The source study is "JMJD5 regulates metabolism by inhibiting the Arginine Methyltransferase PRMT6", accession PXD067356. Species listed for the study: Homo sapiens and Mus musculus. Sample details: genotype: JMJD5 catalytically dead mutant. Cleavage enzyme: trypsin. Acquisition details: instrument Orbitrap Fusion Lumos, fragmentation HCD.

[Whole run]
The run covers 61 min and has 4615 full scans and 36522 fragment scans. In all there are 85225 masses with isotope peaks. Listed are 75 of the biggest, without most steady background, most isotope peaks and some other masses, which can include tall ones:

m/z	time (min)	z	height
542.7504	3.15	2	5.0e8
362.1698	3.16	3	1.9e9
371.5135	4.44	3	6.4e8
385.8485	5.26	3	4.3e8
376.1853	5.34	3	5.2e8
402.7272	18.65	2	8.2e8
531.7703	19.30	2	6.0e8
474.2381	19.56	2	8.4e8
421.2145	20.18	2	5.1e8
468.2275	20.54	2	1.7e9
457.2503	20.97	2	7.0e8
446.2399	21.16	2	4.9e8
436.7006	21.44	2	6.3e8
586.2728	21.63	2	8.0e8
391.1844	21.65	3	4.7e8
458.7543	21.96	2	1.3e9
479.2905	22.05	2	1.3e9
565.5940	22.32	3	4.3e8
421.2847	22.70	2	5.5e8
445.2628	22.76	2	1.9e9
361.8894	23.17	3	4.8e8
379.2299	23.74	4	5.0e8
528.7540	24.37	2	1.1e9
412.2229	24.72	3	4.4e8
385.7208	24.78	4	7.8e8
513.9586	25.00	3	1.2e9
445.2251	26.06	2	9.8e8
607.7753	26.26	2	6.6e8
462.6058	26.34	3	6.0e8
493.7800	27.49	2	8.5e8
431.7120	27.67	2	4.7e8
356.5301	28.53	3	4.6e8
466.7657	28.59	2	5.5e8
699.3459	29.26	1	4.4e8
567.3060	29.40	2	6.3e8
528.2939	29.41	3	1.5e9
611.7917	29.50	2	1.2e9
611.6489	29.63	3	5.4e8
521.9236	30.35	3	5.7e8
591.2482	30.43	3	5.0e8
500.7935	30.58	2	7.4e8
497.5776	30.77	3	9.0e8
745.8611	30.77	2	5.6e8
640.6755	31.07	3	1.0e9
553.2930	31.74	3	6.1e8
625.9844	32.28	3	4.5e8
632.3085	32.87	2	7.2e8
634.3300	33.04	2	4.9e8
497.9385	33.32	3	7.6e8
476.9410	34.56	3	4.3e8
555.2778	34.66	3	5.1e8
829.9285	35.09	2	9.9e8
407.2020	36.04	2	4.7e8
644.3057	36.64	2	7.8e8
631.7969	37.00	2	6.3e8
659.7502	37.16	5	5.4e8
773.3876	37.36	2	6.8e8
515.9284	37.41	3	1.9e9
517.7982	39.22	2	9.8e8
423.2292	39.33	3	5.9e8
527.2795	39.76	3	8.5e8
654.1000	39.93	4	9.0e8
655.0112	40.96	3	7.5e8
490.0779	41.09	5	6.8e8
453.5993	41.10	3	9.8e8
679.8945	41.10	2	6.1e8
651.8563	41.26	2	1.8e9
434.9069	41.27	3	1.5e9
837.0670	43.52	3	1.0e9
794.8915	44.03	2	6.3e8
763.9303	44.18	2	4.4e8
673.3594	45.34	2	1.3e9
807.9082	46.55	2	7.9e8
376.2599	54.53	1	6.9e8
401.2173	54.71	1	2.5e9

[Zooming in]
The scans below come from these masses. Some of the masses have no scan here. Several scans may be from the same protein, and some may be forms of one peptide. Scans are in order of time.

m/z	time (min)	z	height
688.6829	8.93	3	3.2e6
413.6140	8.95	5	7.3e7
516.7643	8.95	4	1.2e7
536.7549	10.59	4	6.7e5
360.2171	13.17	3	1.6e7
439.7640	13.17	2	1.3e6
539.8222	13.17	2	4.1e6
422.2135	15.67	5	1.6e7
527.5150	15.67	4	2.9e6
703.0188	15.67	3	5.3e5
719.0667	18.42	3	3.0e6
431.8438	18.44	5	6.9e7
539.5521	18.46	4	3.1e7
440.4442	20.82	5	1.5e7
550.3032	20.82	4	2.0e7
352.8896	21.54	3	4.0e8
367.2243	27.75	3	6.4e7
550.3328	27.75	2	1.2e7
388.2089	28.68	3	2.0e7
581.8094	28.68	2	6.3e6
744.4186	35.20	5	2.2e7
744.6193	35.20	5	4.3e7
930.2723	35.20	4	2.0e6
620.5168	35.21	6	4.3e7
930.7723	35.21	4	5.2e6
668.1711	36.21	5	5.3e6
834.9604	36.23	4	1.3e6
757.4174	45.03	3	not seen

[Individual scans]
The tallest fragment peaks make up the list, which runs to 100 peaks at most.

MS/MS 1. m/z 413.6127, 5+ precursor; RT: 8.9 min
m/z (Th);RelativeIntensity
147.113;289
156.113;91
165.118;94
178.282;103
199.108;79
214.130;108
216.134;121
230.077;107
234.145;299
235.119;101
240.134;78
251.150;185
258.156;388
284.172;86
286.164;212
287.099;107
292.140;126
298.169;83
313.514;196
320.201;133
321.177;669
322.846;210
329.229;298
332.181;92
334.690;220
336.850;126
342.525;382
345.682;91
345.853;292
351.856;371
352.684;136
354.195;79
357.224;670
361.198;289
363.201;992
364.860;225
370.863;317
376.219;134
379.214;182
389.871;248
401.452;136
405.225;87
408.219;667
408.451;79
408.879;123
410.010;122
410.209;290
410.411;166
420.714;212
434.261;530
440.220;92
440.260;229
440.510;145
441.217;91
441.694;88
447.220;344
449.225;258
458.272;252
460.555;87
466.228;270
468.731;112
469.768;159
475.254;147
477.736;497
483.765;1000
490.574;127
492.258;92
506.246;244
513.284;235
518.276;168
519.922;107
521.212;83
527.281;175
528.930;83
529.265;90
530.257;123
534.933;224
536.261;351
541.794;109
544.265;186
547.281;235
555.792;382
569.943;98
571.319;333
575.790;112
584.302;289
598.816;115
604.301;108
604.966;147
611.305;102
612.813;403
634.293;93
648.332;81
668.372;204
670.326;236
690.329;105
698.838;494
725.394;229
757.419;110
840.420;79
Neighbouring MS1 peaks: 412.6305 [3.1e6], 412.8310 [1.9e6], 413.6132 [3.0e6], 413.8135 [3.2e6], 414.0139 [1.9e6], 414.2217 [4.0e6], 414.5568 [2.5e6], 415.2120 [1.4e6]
Ranked matches:
  RTVTHRTNSGGGDGPHISSK - 0.99
Protein: RNA-binding protein 33 (RBM33, Q96EV2)
Annotated peaks: 147.113 [y1]; 234.145 [y2]; 321.177 [y3]; 434.261 [y4]; 571.319 [y5]; 286.164 [y5++]; 668.372 [y6]; 334.690 [y6++]; 725.394 [y7]; 363.201 [y7++]; 840.420 [y8]; 420.714 [y8++]; 449.225 [y9++]; 477.736 [y10++]; 506.246 [y11++]; 490.574 [y15+++]; 536.261 [y16+++]; 569.943 [y17+++]; 258.156 [b2]; 357.224 [b3]; 458.272 [b4]; 298.169 [b5++]; 376.219 [b6++]; 251.150 [b6+++]; 483.765 [b8++]; 322.846 [b8+++]; 527.281 [b9++]; 351.856 [b9+++]; 555.792 [b10++]; 370.863 [b10+++]; 584.302 [b11++]; 389.871 [b11+++]; 612.813 [b12++]; 408.879 [b12+++]; 670.326 [b13++]; 447.220 [b13+++]; 698.838 [b14++]; 466.228 [b14+++]; 544.265 [b16+++]; 216.134 [y2-H2O]; 354.195 [y7-H2O++]; 440.220 [y9-H2O++]; 468.731 [y10-H2O++]; 440.260 [b4-H2O]; 475.254 [b8-NH3++]; 518.276 [b9-H2O++]; 547.281 [b10-NH3++]; 575.790 [b11-NH3++]; 604.301 [b12-NH3++]; 690.329 [b14-NH3++]; 329.229 [a3]; 410.010 [precursor-H2O^5]; 410.209 [precursor-NH3^5]; 230.077 [int(GGD)]; 235.119 [int(PH)]; 287.099 [int(GGGD)]; 292.140 [int(GPH)]; 405.225 [int(GPHI)]; 410.411 [precursor-NH3^5 13C]

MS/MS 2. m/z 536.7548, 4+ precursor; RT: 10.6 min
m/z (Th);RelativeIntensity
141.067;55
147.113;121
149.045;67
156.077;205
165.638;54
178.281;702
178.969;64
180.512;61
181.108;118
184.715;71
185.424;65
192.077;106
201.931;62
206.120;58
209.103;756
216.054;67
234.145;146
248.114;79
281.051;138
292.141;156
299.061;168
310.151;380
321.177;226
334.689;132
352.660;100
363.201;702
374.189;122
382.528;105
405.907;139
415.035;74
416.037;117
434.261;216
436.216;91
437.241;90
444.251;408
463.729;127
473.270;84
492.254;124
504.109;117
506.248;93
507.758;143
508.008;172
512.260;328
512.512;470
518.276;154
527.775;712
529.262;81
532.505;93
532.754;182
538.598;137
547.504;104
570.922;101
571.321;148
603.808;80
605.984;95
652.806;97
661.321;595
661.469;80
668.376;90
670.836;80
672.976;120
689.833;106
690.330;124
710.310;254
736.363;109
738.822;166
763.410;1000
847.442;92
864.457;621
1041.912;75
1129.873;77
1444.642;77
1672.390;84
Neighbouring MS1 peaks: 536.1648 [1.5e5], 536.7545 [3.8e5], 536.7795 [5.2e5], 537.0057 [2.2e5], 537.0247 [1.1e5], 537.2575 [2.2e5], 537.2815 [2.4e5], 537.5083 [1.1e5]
Ranked matches:
  RTVTHRTNS(ph)GGGDGPHISSK - 0.40
  RT(ph)VTHRTNSGGGDGPHISSK - 0.20
  RTVTHRT(ph)NSGGGDGPHISSK - 0.15
  RTVT(ph)HRTNSGGGDGPHISSK - 0.10
Protein: RNA-binding protein 33 (RBM33, Q96EV2)
Annotated peaks (first sequence): 147.113 [y1]; 234.145 [y2]; 321.177 [y3]; 434.261 [y4]; 571.321 [y5]; 668.376 [y6]; 334.689 [y6++]; 363.201 [y7++]; 506.248 [y11++]; 710.310 [b13++]; 738.822 [b14++]; 570.922 [b16+++]; 518.276 [b9-H3PO4++]; 603.808 [b12-H3PO4++]; 661.321 [b13-H3PO4++]; 689.833 [b14-H3PO4++]; 512.260 [precursor-H3PO4++++]; 532.505 [precursor-NH3++++]; 292.141 [int(GPH)]; 512.512 [precursor-H3PO4++++ 13C]; 532.754 [precursor-NH3++++ 13C]; 690.330 [b14-H3PO4++ 13C]

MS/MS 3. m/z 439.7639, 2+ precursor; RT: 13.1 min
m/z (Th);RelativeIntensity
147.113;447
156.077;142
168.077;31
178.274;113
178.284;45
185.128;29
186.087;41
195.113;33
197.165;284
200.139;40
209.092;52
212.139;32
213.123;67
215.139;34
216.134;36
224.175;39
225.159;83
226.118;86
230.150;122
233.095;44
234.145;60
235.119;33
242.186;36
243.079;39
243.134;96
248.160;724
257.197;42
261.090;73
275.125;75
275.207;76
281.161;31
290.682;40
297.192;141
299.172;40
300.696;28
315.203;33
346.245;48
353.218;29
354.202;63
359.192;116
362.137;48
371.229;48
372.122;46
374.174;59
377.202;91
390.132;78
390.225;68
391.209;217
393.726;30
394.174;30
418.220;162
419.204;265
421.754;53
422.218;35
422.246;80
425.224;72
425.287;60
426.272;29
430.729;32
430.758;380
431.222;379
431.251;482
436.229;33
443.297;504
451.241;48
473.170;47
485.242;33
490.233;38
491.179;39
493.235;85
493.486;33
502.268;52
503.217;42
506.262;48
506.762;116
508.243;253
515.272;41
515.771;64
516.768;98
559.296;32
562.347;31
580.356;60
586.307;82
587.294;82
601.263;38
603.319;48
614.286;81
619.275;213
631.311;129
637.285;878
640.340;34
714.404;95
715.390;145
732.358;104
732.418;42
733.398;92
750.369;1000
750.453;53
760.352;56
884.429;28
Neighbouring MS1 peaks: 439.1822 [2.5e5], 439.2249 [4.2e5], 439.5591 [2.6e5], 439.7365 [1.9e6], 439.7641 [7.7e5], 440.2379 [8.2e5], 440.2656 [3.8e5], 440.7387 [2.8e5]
Ranked matches:
  QGIHPAKK - 0.99
Protein: RNA-binding protein 33 (RBM33, Q96EV2)
Annotated peaks: 147.113 [y1]; 275.207 [y2]; 346.245 [y3]; 443.297 [y4]; 580.356 [y5]; 290.682 [y5++]; 186.087 [b2]; 299.172 [b3]; 436.229 [b4]; 732.418 [b7]; 257.197 [y2-H2O]; 425.287 [y4-H2O]; 426.272 [y4-NH3]; 168.077 [b2-H2O]; 281.161 [b3-H2O]; 418.220 [b4-H2O]; 419.204 [b4-NH3]; 515.272 [b5-H2O]; 586.307 [b6-H2O]; 587.294 [b6-NH3]; 714.404 [b7-H2O]; 715.390 [b7-NH3]; 430.758 [precursor-H2O++]; 431.251 [precursor-NH3++]; 297.192 [int(PAK)]

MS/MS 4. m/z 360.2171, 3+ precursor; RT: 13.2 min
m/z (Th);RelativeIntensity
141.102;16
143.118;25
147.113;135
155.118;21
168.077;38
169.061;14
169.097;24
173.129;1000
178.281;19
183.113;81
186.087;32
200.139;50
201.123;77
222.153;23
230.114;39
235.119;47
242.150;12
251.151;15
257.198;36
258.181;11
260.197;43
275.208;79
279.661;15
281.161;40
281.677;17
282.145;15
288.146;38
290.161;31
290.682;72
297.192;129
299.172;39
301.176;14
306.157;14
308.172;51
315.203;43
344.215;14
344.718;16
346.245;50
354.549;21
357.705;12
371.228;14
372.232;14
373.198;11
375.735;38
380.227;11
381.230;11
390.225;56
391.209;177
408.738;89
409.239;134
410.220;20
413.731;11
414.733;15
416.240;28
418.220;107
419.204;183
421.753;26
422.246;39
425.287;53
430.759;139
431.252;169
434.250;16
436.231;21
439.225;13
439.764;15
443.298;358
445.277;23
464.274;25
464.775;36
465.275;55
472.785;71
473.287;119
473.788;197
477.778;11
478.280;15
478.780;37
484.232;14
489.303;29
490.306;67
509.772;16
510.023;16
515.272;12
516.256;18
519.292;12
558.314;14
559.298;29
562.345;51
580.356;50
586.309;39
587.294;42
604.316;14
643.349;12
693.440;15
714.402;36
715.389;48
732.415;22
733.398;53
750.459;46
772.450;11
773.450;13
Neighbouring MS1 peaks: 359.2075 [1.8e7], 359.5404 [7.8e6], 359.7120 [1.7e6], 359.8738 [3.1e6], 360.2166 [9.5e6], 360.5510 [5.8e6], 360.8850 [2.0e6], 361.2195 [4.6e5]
Against scan 3, this peptide measures about 200.12 Da heavier. The two peak together, so the shorter may have broken off the longer in the ion source. Recurring here: scan 3's y1, y2, y3, y4, y5 and y5++.
Ranked matches:
  SIQGIHPAKK - 0.99
Protein: RNA-binding protein 33 (RBM33, Q96EV2)
Annotated peaks: 147.113 [y1]; 275.208 [y2]; 346.245 [y3]; 443.298 [y4]; 222.153 [y4++]; 580.356 [y5]; 290.682 [y5++]; 693.440 [y6]; 750.459 [y7]; 375.735 [y7++]; 439.764 [y8++]; 201.123 [b2]; 733.398 [b7]; 257.198 [y2-H2O]; 258.181 [y2-NH3]; 425.287 [y4-H2O]; 431.252 [y8-NH3++]; 183.113 [b2-H2O]; 715.389 [b7-H2O]; 173.129 [a2]; 141.102 [int(PA-CO)]; 169.097 [int(PA)]; 186.087 [int(QG)]; 200.139 [int(AK)]; 235.119 [int(HP)]; 242.150 [int(IQ)]; 251.151 [int(IH)]; 297.192 [int(PAK)]; 299.172 [int(IQG)]; 306.157 [int(HPA)]; 308.172 [int(GIH)]; 434.250 [int(HPAK)]; 436.231 [int(QGIH)]

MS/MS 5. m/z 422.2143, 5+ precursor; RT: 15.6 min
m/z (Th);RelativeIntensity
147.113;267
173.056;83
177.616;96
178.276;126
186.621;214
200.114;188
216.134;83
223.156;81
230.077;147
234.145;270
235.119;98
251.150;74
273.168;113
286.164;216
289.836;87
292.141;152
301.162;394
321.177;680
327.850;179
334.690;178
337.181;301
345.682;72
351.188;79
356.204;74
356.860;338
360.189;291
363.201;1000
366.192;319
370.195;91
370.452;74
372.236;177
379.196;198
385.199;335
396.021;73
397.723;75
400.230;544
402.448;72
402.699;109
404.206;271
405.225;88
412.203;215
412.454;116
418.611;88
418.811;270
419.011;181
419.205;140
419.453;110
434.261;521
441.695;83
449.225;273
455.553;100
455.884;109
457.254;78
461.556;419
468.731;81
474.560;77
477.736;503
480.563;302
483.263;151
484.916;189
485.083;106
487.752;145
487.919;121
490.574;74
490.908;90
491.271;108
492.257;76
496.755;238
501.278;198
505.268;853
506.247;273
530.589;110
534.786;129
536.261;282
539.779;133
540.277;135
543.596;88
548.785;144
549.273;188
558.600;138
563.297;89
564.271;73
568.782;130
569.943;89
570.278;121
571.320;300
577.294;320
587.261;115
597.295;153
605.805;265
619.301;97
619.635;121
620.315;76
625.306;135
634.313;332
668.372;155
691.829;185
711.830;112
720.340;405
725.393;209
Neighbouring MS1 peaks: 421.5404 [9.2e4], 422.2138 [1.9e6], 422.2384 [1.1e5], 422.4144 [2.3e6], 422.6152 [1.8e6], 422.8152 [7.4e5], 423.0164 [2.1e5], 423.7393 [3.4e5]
Compared with scan 1, the neutral mass is about 43.01 Da heavier. Shared peaks include scan 1's y7, y7++, y9++, y10++, y11++, y15+++, y16+++ and y17+++. Shifted by that mass, divided by the ion's charge: scan 1's b2 to 301.162, b3 to 400.230, b4 to 501.278, b6++ to 397.723, b8++ to 505.268.
Ranked matches:
  (carb)-RTVTHRTNSGGGDGPHISSK - 0.85
Protein: RNA-binding protein 33 (RBM33, Q96EV2)
Annotated peaks: 147.113 [y1]; 234.145 [y2]; 321.177 [y3]; 434.261 [y4]; 571.320 [y5]; 286.164 [y5++]; 668.372 [y6]; 334.690 [y6++]; 725.393 [y7]; 363.201 [y7++]; 449.225 [y9++]; 477.736 [y10++]; 506.247 [y11++]; 490.574 [y15+++]; 536.261 [y16+++]; 569.943 [y17+++]; 200.114 [b1]; 301.162 [b2]; 400.230 [b3]; 501.278 [b4]; 397.723 [b6++]; 505.268 [b8++]; 337.181 [b8+++]; 548.785 [b9++]; 366.192 [b9+++]; 577.294 [b10++]; 385.199 [b10+++]; 605.805 [b11++]; 404.206 [b11+++]; 634.313 [b12++]; 691.829 [b13++]; 461.556 [b13+++]; 720.340 [b14++]; 480.563 [b14+++]; 558.600 [b16+++]; 625.306 [b18+++]; 216.134 [y2-H2O]; 412.203 [y8-NH3++]; 468.731 [y10-H2O++]; 483.263 [b4-H2O]; 496.755 [b8-NH3++]; 539.779 [b9-H2O++]; 568.782 [b10-NH3++]; 597.295 [b11-NH3++]; 711.830 [b14-NH3++]; 273.168 [a2]; 372.236 [a3]; 418.611 [precursor-H2O^5]; 418.811 [precursor-NH3^5]; 173.056 [int(GD)]; 223.156 [int(HI-CO)]; 230.077 [int(GGD)]; 235.119 [int(PH)]; 251.150 [int(HI)]; 292.141 [int(GPH)]; 405.225 [int(GPHI)]; 419.011 [precursor-NH3^5 13C]; 490.908 [y15+++ 13C]; 540.277 [b9-H2O++ 13C]; 570.278 [y17+++ 13C]

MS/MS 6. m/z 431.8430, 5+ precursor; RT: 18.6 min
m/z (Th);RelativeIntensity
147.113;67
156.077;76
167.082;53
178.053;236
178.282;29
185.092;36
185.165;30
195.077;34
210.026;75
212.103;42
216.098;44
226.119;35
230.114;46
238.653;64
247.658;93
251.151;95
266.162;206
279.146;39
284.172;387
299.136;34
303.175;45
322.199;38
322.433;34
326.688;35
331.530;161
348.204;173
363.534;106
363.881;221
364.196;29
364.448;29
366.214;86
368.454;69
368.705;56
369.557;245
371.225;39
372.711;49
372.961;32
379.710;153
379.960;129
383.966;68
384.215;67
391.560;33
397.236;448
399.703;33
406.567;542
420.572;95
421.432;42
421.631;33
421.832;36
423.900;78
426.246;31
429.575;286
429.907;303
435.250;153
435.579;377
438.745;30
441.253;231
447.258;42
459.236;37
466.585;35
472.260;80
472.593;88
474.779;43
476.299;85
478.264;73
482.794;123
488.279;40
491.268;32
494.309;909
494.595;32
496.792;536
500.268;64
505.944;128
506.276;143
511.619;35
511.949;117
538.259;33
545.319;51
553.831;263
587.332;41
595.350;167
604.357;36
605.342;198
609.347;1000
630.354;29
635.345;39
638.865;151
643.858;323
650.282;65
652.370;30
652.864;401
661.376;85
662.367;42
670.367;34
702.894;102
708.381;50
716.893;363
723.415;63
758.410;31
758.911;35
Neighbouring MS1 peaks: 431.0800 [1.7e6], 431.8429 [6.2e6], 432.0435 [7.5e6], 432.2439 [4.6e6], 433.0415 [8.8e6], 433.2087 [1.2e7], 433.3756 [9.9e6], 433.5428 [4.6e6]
Ranked matches:
  HLRQTRTVPQSQTQPLHK - 0.99
Protein: RNA-binding protein 33 (RBM33, Q96EV2)
Annotated peaks: 147.113 [y1]; 284.172 [y2]; 494.309 [y4]; 247.658 [y4++]; 723.415 [y6]; 251.151 [b2]; 447.258 [b7++]; 496.792 [b8++]; 331.530 [b8+++]; 545.319 [b9++]; 363.881 [b9+++]; 609.347 [b10++]; 406.567 [b10+++]; 652.864 [b11++]; 435.579 [b11+++]; 716.893 [b12++]; 478.264 [b12+++]; 511.949 [b13+++]; 670.367 [b17+++]; 266.162 [y2-H2O]; 476.299 [y4-H2O]; 605.342 [y5-NH3]; 303.175 [y5-NH3++]; 438.745 [b7-NH3++]; 488.279 [b8-NH3++]; 643.858 [b11-H2O++]; 708.381 [b12-NH3++]; 758.410 [b13-H2O++]; 758.911 [b13-NH3++]; 212.103 [int(QT-H2O)]; 216.098 [int(QS)]; 226.119 [int(PQ)]; 230.114 [int(QT)]; 348.204 [int(PLH)]

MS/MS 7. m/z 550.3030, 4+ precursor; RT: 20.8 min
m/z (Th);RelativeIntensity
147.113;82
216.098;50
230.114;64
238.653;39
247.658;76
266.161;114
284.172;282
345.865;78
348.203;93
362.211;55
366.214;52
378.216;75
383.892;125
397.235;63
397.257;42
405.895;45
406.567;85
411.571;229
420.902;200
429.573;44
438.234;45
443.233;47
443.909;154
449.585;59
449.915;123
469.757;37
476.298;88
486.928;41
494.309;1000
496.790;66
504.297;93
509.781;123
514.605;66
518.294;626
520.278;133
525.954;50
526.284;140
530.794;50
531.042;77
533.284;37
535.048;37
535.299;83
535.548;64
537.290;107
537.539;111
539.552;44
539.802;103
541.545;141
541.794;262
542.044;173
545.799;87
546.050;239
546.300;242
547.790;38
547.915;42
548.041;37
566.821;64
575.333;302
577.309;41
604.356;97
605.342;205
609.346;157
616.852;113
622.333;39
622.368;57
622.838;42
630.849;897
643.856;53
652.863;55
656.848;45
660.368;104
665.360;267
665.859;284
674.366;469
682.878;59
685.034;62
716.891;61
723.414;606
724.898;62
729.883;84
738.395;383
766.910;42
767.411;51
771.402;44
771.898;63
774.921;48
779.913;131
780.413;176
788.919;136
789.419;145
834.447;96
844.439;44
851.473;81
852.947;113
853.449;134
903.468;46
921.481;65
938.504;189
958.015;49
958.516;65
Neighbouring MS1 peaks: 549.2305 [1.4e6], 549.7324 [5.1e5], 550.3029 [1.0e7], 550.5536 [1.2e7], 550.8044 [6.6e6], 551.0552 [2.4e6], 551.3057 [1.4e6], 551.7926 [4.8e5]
Compared with scan 6, this peptide measures about 43.00 Da heavier. The peaks in common include scan 6's y1, y2, y4, y4++ and y6. Shifted by that mass, divided by the ion's charge: scan 6's b8++ to 518.294, b8+++ to 345.865, b9++ to 566.821, b9+++ to 378.216, b10++ to 630.849.
Ranked matches:
  (carb)-HLRQTRTVPQSQTQPLHK - 0.85
Protein: RNA-binding protein 33 (RBM33, Q96EV2)
Annotated peaks: 147.113 [y1]; 284.172 [y2]; 397.257 [y3]; 494.309 [y4]; 247.658 [y4++]; 622.368 [y5]; 723.414 [y6]; 362.211 [y6++]; 851.473 [y7]; 938.504 [y8]; 469.757 [y8++]; 518.294 [b8++]; 345.865 [b8+++]; 566.821 [b9++]; 378.216 [b9+++]; 630.849 [b10++]; 420.902 [b10+++]; 674.366 [b11++]; 449.915 [b11+++]; 738.395 [b12++]; 788.919 [b13++]; 526.284 [b13+++]; 852.947 [b14++]; 958.015 [b16++]; 476.298 [y4-H2O]; 605.342 [y5-NH3]; 834.447 [y7-NH3]; 921.481 [y8-NH3]; 622.838 [y11-H2O++]; 509.781 [b8-NH3++]; 622.333 [b10-NH3++]; 665.360 [b11-H2O++]; 665.859 [b11-NH3++]; 729.883 [b12-NH3++]; 779.913 [b13-H2O++]; 780.413 [b13-NH3++]; 844.439 [b14-NH3++]; 266.161 [a2]; 545.799 [precursor-H2O++++]; 546.050 [precursor-NH3++++]; 216.098 [int(QS)]; 230.114 [int(QT)]; 348.203 [int(PLH)]; 546.300 [precursor-NH3++++ 13C]; 789.419 [b13++ 13C]; 853.449 [b14++ 13C]; 958.516 [b16++ 13C]

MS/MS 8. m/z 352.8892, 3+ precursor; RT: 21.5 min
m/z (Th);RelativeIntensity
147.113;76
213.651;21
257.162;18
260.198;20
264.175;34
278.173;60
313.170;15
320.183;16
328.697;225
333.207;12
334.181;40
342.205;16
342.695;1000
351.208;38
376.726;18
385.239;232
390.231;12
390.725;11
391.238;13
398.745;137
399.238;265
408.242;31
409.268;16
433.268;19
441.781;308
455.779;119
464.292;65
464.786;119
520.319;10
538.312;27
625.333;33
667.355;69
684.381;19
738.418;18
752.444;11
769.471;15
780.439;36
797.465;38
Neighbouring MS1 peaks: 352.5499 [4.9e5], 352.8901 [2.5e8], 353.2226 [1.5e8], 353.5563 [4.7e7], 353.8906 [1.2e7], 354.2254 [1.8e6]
Ranked matches:
  RLREEILK - 0.75
  RLREELLK - 0.25
Protein: RNA-binding protein 33 (RBM33, Q96EV2) (or a close relative)
Annotated peaks (first sequence): 147.113 [y1]; 260.198 [y2]; 213.651 [b3++]; 278.173 [b4++]; 684.381 [b5]; 342.695 [b5++]; 797.465 [b6]; 399.238 [b6++]; 455.779 [b7++]; 409.268 [b3-NH3]; 538.312 [b4-NH3]; 667.355 [b5-NH3]; 334.181 [b5-NH3++]; 780.439 [b6-NH3]; 390.231 [b6-H2O++]; 390.725 [b6-NH3++]; 769.471 [a6]

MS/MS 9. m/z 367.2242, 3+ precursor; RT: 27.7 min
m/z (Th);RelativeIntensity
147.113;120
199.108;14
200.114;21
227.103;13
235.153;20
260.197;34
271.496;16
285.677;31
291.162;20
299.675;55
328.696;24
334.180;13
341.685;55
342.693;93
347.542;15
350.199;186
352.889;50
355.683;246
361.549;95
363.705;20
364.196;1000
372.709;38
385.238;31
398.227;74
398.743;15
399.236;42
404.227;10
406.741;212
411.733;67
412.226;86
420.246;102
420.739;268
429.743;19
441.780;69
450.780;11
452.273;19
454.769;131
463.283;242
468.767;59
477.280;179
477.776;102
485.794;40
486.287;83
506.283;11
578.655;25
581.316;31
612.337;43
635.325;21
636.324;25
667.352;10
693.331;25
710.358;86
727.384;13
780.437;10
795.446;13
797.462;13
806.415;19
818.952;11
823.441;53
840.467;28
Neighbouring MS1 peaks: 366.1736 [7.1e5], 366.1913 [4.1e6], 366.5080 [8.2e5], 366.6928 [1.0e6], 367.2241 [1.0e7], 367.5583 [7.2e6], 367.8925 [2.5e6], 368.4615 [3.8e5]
Ranked matches:
  (carb)-RLREEILK - 0.90
Protein: RNA-binding protein 33 (RBM33, Q96EV2) (or a close relative)
Annotated peaks: 147.113 [y1]; 260.197 [y2]; 450.780 [y7++]; 200.114 [b1]; 235.153 [b3++]; 299.675 [b4++]; 727.384 [b5]; 364.196 [b5++]; 840.467 [b6]; 420.739 [b6++]; 477.280 [b7++]; 452.273 [b3-NH3]; 581.316 [b4-NH3]; 291.162 [b4-NH3++]; 710.358 [b5-NH3]; 355.683 [b5-NH3++]; 823.441 [b6-NH3]; 411.733 [b6-H2O++]; 412.226 [b6-NH3++]; 468.767 [b7-NH3++]; 361.549 [precursor-NH3+++]; 399.236 [int(LRE)]

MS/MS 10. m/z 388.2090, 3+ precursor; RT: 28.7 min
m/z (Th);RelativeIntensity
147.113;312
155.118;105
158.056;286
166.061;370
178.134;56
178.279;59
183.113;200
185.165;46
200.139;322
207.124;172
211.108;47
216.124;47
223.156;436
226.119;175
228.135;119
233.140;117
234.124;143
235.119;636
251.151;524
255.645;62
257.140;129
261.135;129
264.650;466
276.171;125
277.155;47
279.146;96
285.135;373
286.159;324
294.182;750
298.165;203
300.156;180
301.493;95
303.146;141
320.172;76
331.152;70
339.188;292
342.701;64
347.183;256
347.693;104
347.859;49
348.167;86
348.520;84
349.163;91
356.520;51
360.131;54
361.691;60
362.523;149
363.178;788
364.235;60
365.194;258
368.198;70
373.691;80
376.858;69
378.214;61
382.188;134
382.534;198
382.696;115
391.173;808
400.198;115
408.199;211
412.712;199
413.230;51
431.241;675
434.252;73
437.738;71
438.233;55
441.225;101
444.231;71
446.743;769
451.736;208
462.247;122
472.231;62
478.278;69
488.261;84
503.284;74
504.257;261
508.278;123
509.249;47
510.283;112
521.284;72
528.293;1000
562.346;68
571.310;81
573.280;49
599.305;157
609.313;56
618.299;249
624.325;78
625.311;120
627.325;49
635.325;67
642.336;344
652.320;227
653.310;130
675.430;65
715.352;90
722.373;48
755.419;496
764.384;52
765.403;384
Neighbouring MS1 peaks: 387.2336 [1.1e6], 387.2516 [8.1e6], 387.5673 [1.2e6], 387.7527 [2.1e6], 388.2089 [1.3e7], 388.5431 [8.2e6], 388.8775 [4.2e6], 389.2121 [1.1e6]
Ranked matches:
  (carb)-NIHINPHFK - 0.85
Protein: RNA-binding protein 33 (RBM33, Q96EV2)
Annotated peaks: 147.113 [y1]; 294.182 [y2]; 431.241 [y3]; 216.124 [y3++]; 528.293 [y4]; 264.650 [y4++]; 642.336 [y5]; 755.419 [y6]; 378.214 [y6++]; 446.743 [y7++]; 298.165 [y7+++]; 503.284 [y8++]; 158.056 [b1]; 408.199 [b3]; 521.284 [b4]; 635.325 [b5]; 276.171 [y2-H2O]; 277.155 [y2-NH3]; 413.230 [y3-H2O]; 510.283 [y4-H2O]; 625.311 [y5-NH3]; 438.233 [y7-NH3++]; 391.173 [b3-NH3]; 504.257 [b4-NH3]; 618.299 [b5-NH3]; 715.352 [b6-NH3]; 382.534 [precursor-NH3+++]; 349.163 [int(NPH)]; 364.235 [int(IHI)]; 365.194 [int(HIN)]; 382.188 [int(PHF)]; 462.247 [int(HINP)]; 478.278 [int(IHIN)]

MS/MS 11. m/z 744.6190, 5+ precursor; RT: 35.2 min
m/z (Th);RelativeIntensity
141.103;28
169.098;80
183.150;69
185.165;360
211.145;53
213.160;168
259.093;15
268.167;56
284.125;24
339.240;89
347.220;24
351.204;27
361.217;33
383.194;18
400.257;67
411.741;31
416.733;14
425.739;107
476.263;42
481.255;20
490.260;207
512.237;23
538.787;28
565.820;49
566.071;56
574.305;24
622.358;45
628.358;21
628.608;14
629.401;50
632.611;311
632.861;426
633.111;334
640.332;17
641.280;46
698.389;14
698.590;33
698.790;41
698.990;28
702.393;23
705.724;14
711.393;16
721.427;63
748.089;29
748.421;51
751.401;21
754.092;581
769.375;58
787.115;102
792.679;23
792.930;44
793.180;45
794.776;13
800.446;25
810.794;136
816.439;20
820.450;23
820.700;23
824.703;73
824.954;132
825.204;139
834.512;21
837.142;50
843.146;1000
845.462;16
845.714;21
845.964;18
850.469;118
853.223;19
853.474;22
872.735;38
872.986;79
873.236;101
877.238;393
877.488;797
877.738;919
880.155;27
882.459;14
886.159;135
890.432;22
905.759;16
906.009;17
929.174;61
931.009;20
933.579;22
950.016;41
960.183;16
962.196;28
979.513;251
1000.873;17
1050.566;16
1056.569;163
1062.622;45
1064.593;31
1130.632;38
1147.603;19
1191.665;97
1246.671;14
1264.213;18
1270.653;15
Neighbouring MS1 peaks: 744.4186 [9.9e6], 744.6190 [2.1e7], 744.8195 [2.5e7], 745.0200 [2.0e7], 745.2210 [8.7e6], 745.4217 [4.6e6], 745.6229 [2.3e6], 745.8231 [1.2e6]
Ranked matches:
  VLPIKPADVEEPAVPQTPRVASIQGRPQDTKPGVK selected as M+1 - 0.90
Protein: RNA-binding protein 33 (RBM33, Q96EV2)
Annotated peaks: 400.257 [y4]; 629.401 [y6]; 1130.632 [y21++]; 754.092 [y21+++]; 787.115 [y22+++]; 810.794 [y23+++]; 1264.213 [y24++]; 843.146 [y24+++]; 886.159 [y25+++]; 929.174 [y26+++]; 962.196 [y27+++]; 1056.569 [y30+++]; 213.160 [b2]; 834.512 [b8]; 933.579 [b9]; 1062.622 [b10]; 1191.665 [b11]; 185.165 [a2]; 268.167 [int(PAV)]; 284.125 [int(PAD)]; 339.240 [int(PIK)]; 383.194 [int(PADV)]; 512.237 [int(PADVE)]; 622.358 [int(PIKPAD)]; 641.280 [int(PADVEE)]

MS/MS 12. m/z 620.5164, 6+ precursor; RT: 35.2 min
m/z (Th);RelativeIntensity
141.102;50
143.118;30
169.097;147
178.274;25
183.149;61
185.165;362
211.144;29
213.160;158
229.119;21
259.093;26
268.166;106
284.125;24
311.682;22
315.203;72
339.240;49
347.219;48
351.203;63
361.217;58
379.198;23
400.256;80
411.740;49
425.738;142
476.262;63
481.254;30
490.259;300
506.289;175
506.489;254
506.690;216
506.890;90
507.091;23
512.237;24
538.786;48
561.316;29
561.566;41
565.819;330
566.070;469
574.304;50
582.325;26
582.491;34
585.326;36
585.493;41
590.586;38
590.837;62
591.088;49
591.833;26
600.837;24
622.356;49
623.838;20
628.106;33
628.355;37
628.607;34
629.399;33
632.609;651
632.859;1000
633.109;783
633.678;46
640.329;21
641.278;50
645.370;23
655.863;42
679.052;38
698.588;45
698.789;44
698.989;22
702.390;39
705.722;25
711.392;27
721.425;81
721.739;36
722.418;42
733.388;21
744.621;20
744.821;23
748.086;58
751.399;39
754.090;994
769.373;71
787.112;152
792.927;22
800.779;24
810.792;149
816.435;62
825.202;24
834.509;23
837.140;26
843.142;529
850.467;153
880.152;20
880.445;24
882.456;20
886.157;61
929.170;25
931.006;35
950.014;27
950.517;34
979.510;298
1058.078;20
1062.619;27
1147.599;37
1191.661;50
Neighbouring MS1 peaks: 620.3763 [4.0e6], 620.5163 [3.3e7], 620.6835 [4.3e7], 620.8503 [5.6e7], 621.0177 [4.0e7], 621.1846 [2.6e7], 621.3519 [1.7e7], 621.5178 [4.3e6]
Ranked matches:
  VLPIKPADVEEPAVPQTPRVASIQGRPQDTKPGVK - 0.90
Protein: RNA-binding protein 33 (RBM33, Q96EV2)
Annotated peaks: 400.256 [y4]; 629.399 [y6]; 315.203 [y6++]; 591.833 [y11++]; 655.863 [y12++]; 645.370 [y18+++]; 679.052 [y19+++]; 721.739 [y20+++]; 754.090 [y21+++]; 787.112 [y22+++]; 810.792 [y23+++]; 843.142 [y24+++]; 886.157 [y25+++]; 929.170 [y26+++]; 213.160 [b2]; 834.509 [b8]; 1062.619 [b10]; 1191.661 [b11]; 476.262 [y9-H2O++]; 185.165 [a2]; 268.166 [int(PAV)]; 284.125 [int(PAD)]; 339.240 [int(PIK)]; 512.237 [int(PADVE)]; 622.356 [int(PIKPAD)]; 641.278 [int(PADVEE)]

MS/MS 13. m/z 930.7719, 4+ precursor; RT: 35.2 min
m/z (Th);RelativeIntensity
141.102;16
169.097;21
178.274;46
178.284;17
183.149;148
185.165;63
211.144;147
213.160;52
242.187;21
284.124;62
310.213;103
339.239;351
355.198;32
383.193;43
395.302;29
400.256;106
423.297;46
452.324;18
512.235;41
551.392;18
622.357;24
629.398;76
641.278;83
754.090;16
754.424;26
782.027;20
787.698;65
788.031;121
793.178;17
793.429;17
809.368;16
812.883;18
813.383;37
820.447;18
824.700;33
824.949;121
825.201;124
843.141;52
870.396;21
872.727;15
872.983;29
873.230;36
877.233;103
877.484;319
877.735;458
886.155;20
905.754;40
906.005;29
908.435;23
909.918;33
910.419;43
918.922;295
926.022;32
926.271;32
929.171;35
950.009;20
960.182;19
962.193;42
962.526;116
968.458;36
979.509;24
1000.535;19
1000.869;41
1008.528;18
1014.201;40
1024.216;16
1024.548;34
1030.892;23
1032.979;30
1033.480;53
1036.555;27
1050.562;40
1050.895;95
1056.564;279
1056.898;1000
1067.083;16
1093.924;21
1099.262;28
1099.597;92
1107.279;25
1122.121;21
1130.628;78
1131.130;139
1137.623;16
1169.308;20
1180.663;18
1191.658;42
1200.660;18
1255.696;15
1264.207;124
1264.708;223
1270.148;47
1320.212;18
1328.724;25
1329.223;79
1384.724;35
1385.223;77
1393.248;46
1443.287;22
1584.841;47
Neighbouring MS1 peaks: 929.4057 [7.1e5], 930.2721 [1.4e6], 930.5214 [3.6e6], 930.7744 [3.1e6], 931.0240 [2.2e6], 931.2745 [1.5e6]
Ranked matches:
  VLPIKPADVEEPAVPQTPRVASIQGRPQDTKPGVK selected as M+2 - 0.70
  VLPIKPADVEEPAVPQ(deam)TPRVASIQGRPQDTKPGVK selected as M+1 - 0.05
  VLPIKPADVEEPAVPQTPRVASIQ(deam)GRPQDTKPGVK selected as M+1 - 0.05
  VLPIKPADVEEPAVPQTPRVASIQGRPQ(deam)DTKPGVK selected as M+1 - 0.05
Protein: RNA-binding protein 33 (RBM33, Q96EV2)
Annotated peaks (first sequence): 400.256 [y4]; 629.398 [y6]; 1130.628 [y21++]; 754.090 [y21+++]; 1264.207 [y24++]; 843.141 [y24+++]; 1328.724 [y25++]; 886.155 [y25+++]; 1393.248 [y26++]; 929.171 [y26+++]; 962.193 [y27+++]; 1000.535 [y28+++]; 1024.216 [y29+++]; 1056.564 [y30+++]; 1099.262 [y31+++]; 1169.308 [y33+++]; 877.233 [y33++++]; 213.160 [b2]; 310.213 [b3]; 423.297 [b4]; 551.392 [b5]; 1191.658 [b11]; 1122.121 [y21-NH3++]; 1255.696 [y24-NH3++]; 1320.212 [y25-NH3++]; 185.165 [a2]; 395.302 [a4]; 926.022 [precursor-NH3++++]; 284.124 [int(PAD)]; 339.239 [int(PIK)]; 383.193 [int(PADV)]; 452.324 [int(LPIK)]; 512.235 [int(PADVE)]; 622.357 [int(PIKPAD)]; 641.278 [int(PADVEE)]; 754.424 [y21+++ 13C]; 877.484 [y33++++ 13C]; 877.735 [y33++++ 13C2]; 926.271 [precursor-NH3++++ 13C]; 962.526 [y27+++ 13C]; 1000.869 [y28+++ 13C]; 1024.548 [y29+++ 13C]; 1056.898 [y30+++ 13C]; 1099.597 [y31+++ 13C]; 1131.130 [y21++ 13C]; 1264.708 [y24++ 13C]; 1329.223 [y25++ 13C]

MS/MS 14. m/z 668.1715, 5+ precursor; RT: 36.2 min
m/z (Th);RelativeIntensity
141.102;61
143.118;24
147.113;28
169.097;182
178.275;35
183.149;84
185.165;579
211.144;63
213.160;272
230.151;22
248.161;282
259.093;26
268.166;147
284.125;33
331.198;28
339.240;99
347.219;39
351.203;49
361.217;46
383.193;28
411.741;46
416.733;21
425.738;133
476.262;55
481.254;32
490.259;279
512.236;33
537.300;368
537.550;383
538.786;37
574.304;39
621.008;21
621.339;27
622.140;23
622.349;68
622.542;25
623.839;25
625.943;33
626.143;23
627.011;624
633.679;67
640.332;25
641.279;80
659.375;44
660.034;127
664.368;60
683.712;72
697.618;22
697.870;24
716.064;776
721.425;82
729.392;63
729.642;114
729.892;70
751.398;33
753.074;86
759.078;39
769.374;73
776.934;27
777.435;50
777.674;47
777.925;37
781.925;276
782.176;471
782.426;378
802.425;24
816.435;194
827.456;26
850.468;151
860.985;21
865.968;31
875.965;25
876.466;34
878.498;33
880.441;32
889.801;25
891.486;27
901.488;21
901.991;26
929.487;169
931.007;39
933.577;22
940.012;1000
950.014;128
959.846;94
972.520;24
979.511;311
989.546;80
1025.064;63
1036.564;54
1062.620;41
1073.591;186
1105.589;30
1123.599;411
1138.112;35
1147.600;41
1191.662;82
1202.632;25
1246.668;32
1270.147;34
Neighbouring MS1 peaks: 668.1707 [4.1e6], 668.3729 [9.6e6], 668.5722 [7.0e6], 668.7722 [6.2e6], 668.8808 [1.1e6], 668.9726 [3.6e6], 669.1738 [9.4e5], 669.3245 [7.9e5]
Relative to scan 12, this peptide measures about 381.23 Da lighter. Shared peaks include that scan's b2, b10 and b11. Shifted by that mass, divided by the ion's charge: that scan's y6 to 248.161 (y2 here), y21+++ to 627.011 (y17+++ here), y22+++ to 660.034 (y18+++ here), y23+++ to 683.712 (y19+++ here), y24+++ to 716.064 (y20+++ here).
Ranked matches:
  VLPIKPADVEEPAVPQTPRVASIQGRPQDTK - 0.90
Protein: RNA-binding protein 33 (RBM33, Q96EV2)
Annotated peaks: 147.113 [y1]; 248.161 [y2]; 929.487 [y8]; 776.934 [y14++]; 827.456 [y15++]; 891.486 [y16++]; 940.012 [y17++]; 627.011 [y17+++]; 989.546 [y18++]; 660.034 [y18+++]; 1025.064 [y19++]; 683.712 [y19+++]; 1073.591 [y20++]; 716.064 [y20+++]; 1138.112 [y21++]; 759.078 [y21+++]; 1202.632 [y22++]; 213.160 [b2]; 933.577 [b9]; 1062.620 [b10]; 1191.662 [b11]; 230.151 [y2-H2O]; 931.007 [y17-H2O++]; 185.165 [a2]; 141.102 [int(PA-CO)]; 169.097 [int(PA)]; 183.149 [int(LP-CO)]; 211.144 [int(LP)]; 259.093 [int(EE)]; 268.166 [int(PAV)]; 284.125 [int(PAD)]; 339.240 [int(PIK)]; 383.193 [int(PADV)]; 512.236 [int(PADVE)]; 641.279 [int(PADVEE)]; 777.435 [y14++ 13C]

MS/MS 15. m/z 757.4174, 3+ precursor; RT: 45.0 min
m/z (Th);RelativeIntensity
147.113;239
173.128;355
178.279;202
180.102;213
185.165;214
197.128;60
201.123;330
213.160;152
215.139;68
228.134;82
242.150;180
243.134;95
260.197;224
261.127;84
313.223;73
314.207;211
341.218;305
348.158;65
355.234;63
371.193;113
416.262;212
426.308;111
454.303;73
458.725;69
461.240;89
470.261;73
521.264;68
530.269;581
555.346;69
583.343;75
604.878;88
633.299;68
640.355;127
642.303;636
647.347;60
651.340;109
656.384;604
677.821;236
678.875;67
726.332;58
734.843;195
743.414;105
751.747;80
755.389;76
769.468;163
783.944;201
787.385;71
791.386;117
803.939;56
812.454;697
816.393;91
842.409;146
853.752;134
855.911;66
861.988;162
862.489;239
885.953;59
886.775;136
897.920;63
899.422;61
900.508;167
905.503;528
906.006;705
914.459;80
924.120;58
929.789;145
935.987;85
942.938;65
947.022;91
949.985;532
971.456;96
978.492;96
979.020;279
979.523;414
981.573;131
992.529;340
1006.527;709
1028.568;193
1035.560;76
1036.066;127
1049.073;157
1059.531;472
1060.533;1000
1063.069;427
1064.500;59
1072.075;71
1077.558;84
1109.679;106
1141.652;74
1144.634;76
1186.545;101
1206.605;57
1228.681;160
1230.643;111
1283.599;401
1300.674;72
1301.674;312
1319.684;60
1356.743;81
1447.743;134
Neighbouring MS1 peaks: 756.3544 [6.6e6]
Ranked matches:
  SLLM(ox)SVGPIQSLQMLPQQRK - 0.99
Protein: RNA-binding protein 33 (RBM33, Q96EV2)
Annotated peaks: 147.113 [y1]; 656.384 [y5]; 769.468 [y6]; 900.508 [y7]; 1028.568 [y8]; 1141.652 [y9]; 1228.681 [y10]; 1356.743 [y11]; 678.875 [y11++]; 783.944 [y13++]; 812.454 [y14++]; 861.988 [y15++]; 905.503 [y16++]; 979.020 [y17++]; 1035.560 [y18++]; 201.123 [b2]; 314.207 [b3]; 461.240 [b4]; 647.347 [b6]; 803.939 [y14-NH3++]; 947.022 [y17-CH4SO++]; 530.269 [b5-H2O]; 583.343 [b6-CH4SO]; 173.128 [a2]; 751.747 [precursor-NH3+++]; 348.158 [int(LM(ox)S)]; 862.489 [y15++ 13C]; 906.006 [y16++ 13C]; 979.523 [y17++ 13C]; 1036.066 [y18++ 13C]

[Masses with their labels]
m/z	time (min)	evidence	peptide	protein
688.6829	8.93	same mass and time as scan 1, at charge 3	RTVTHRTNSGGGDGPHISSK	RBM33
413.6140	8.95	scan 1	RTVTHRTNSGGGDGPHISSK	RBM33
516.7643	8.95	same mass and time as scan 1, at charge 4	RTVTHRTNSGGGDGPHISSK	RBM33
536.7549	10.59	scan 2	RTVTHRTNS(ph)GGGDGPHISSK (site uncertain)	RBM33
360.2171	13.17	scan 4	SIQGIHPAKK	RBM33
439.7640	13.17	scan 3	QGIHPAKK	RBM33
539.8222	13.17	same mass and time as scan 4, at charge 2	SIQGIHPAKK	RBM33
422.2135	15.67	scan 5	(carb)-RTVTHRTNSGGGDGPHISSK	RBM33
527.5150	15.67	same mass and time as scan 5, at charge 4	(carb)-RTVTHRTNSGGGDGPHISSK	RBM33
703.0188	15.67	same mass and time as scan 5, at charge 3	(carb)-RTVTHRTNSGGGDGPHISSK	RBM33
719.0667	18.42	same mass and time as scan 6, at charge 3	HLRQTRTVPQSQTQPLHK	RBM33
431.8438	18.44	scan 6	HLRQTRTVPQSQTQPLHK	RBM33
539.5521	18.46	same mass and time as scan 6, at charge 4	HLRQTRTVPQSQTQPLHK	RBM33
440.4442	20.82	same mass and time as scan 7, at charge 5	(carb)-HLRQTRTVPQSQTQPLHK	RBM33
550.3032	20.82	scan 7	(carb)-HLRQTRTVPQSQTQPLHK	RBM33
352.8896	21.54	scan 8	RLREEILK (I or L uncertain)	RBM33 (or a close relative)
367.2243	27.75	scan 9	(carb)-RLREEILK	RBM33 (or a close relative)
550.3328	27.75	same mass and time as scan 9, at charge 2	(carb)-RLREEILK	RBM33 (or a close relative)
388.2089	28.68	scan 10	(carb)-NIHINPHFK	RBM33
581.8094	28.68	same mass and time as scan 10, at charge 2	(carb)-NIHINPHFK	RBM33
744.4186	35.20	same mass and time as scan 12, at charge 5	VLPIKPADVEEPAVPQTPRVASIQGRPQDTKPGVK	RBM33
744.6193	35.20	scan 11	VLPIKPADVEEPAVPQTPRVASIQGRPQDTKPGVK selected as M+1	RBM33
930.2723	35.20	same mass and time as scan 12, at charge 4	VLPIKPADVEEPAVPQTPRVASIQGRPQDTKPGVK	RBM33
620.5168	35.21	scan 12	VLPIKPADVEEPAVPQTPRVASIQGRPQDTKPGVK	RBM33
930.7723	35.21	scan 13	VLPIKPADVEEPAVPQTPRVASIQGRPQDTKPGVK selected as M+2 (uncertain)	RBM33
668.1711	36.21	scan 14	VLPIKPADVEEPAVPQTPRVASIQGRPQDTK	RBM33
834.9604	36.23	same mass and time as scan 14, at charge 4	VLPIKPADVEEPAVPQTPRVASIQGRPQDTK	RBM33
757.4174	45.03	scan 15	SLLM(ox)SVGPIQSLQMLPQQRK	RBM33

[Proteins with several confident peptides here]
- Scans 1, 2, 3, 4, 5, 6, 7, 8, 9, 10, 11, 12, 13, 14 and 15: 9 peptides of RNA-binding protein 33 (RBM33, Q96EV2). These scans cover residues 384-392, 799-806, 912-984, 1053-1062 and 1116-1135 of its 1170 residues. 1 of the peptides could also come from a close relative.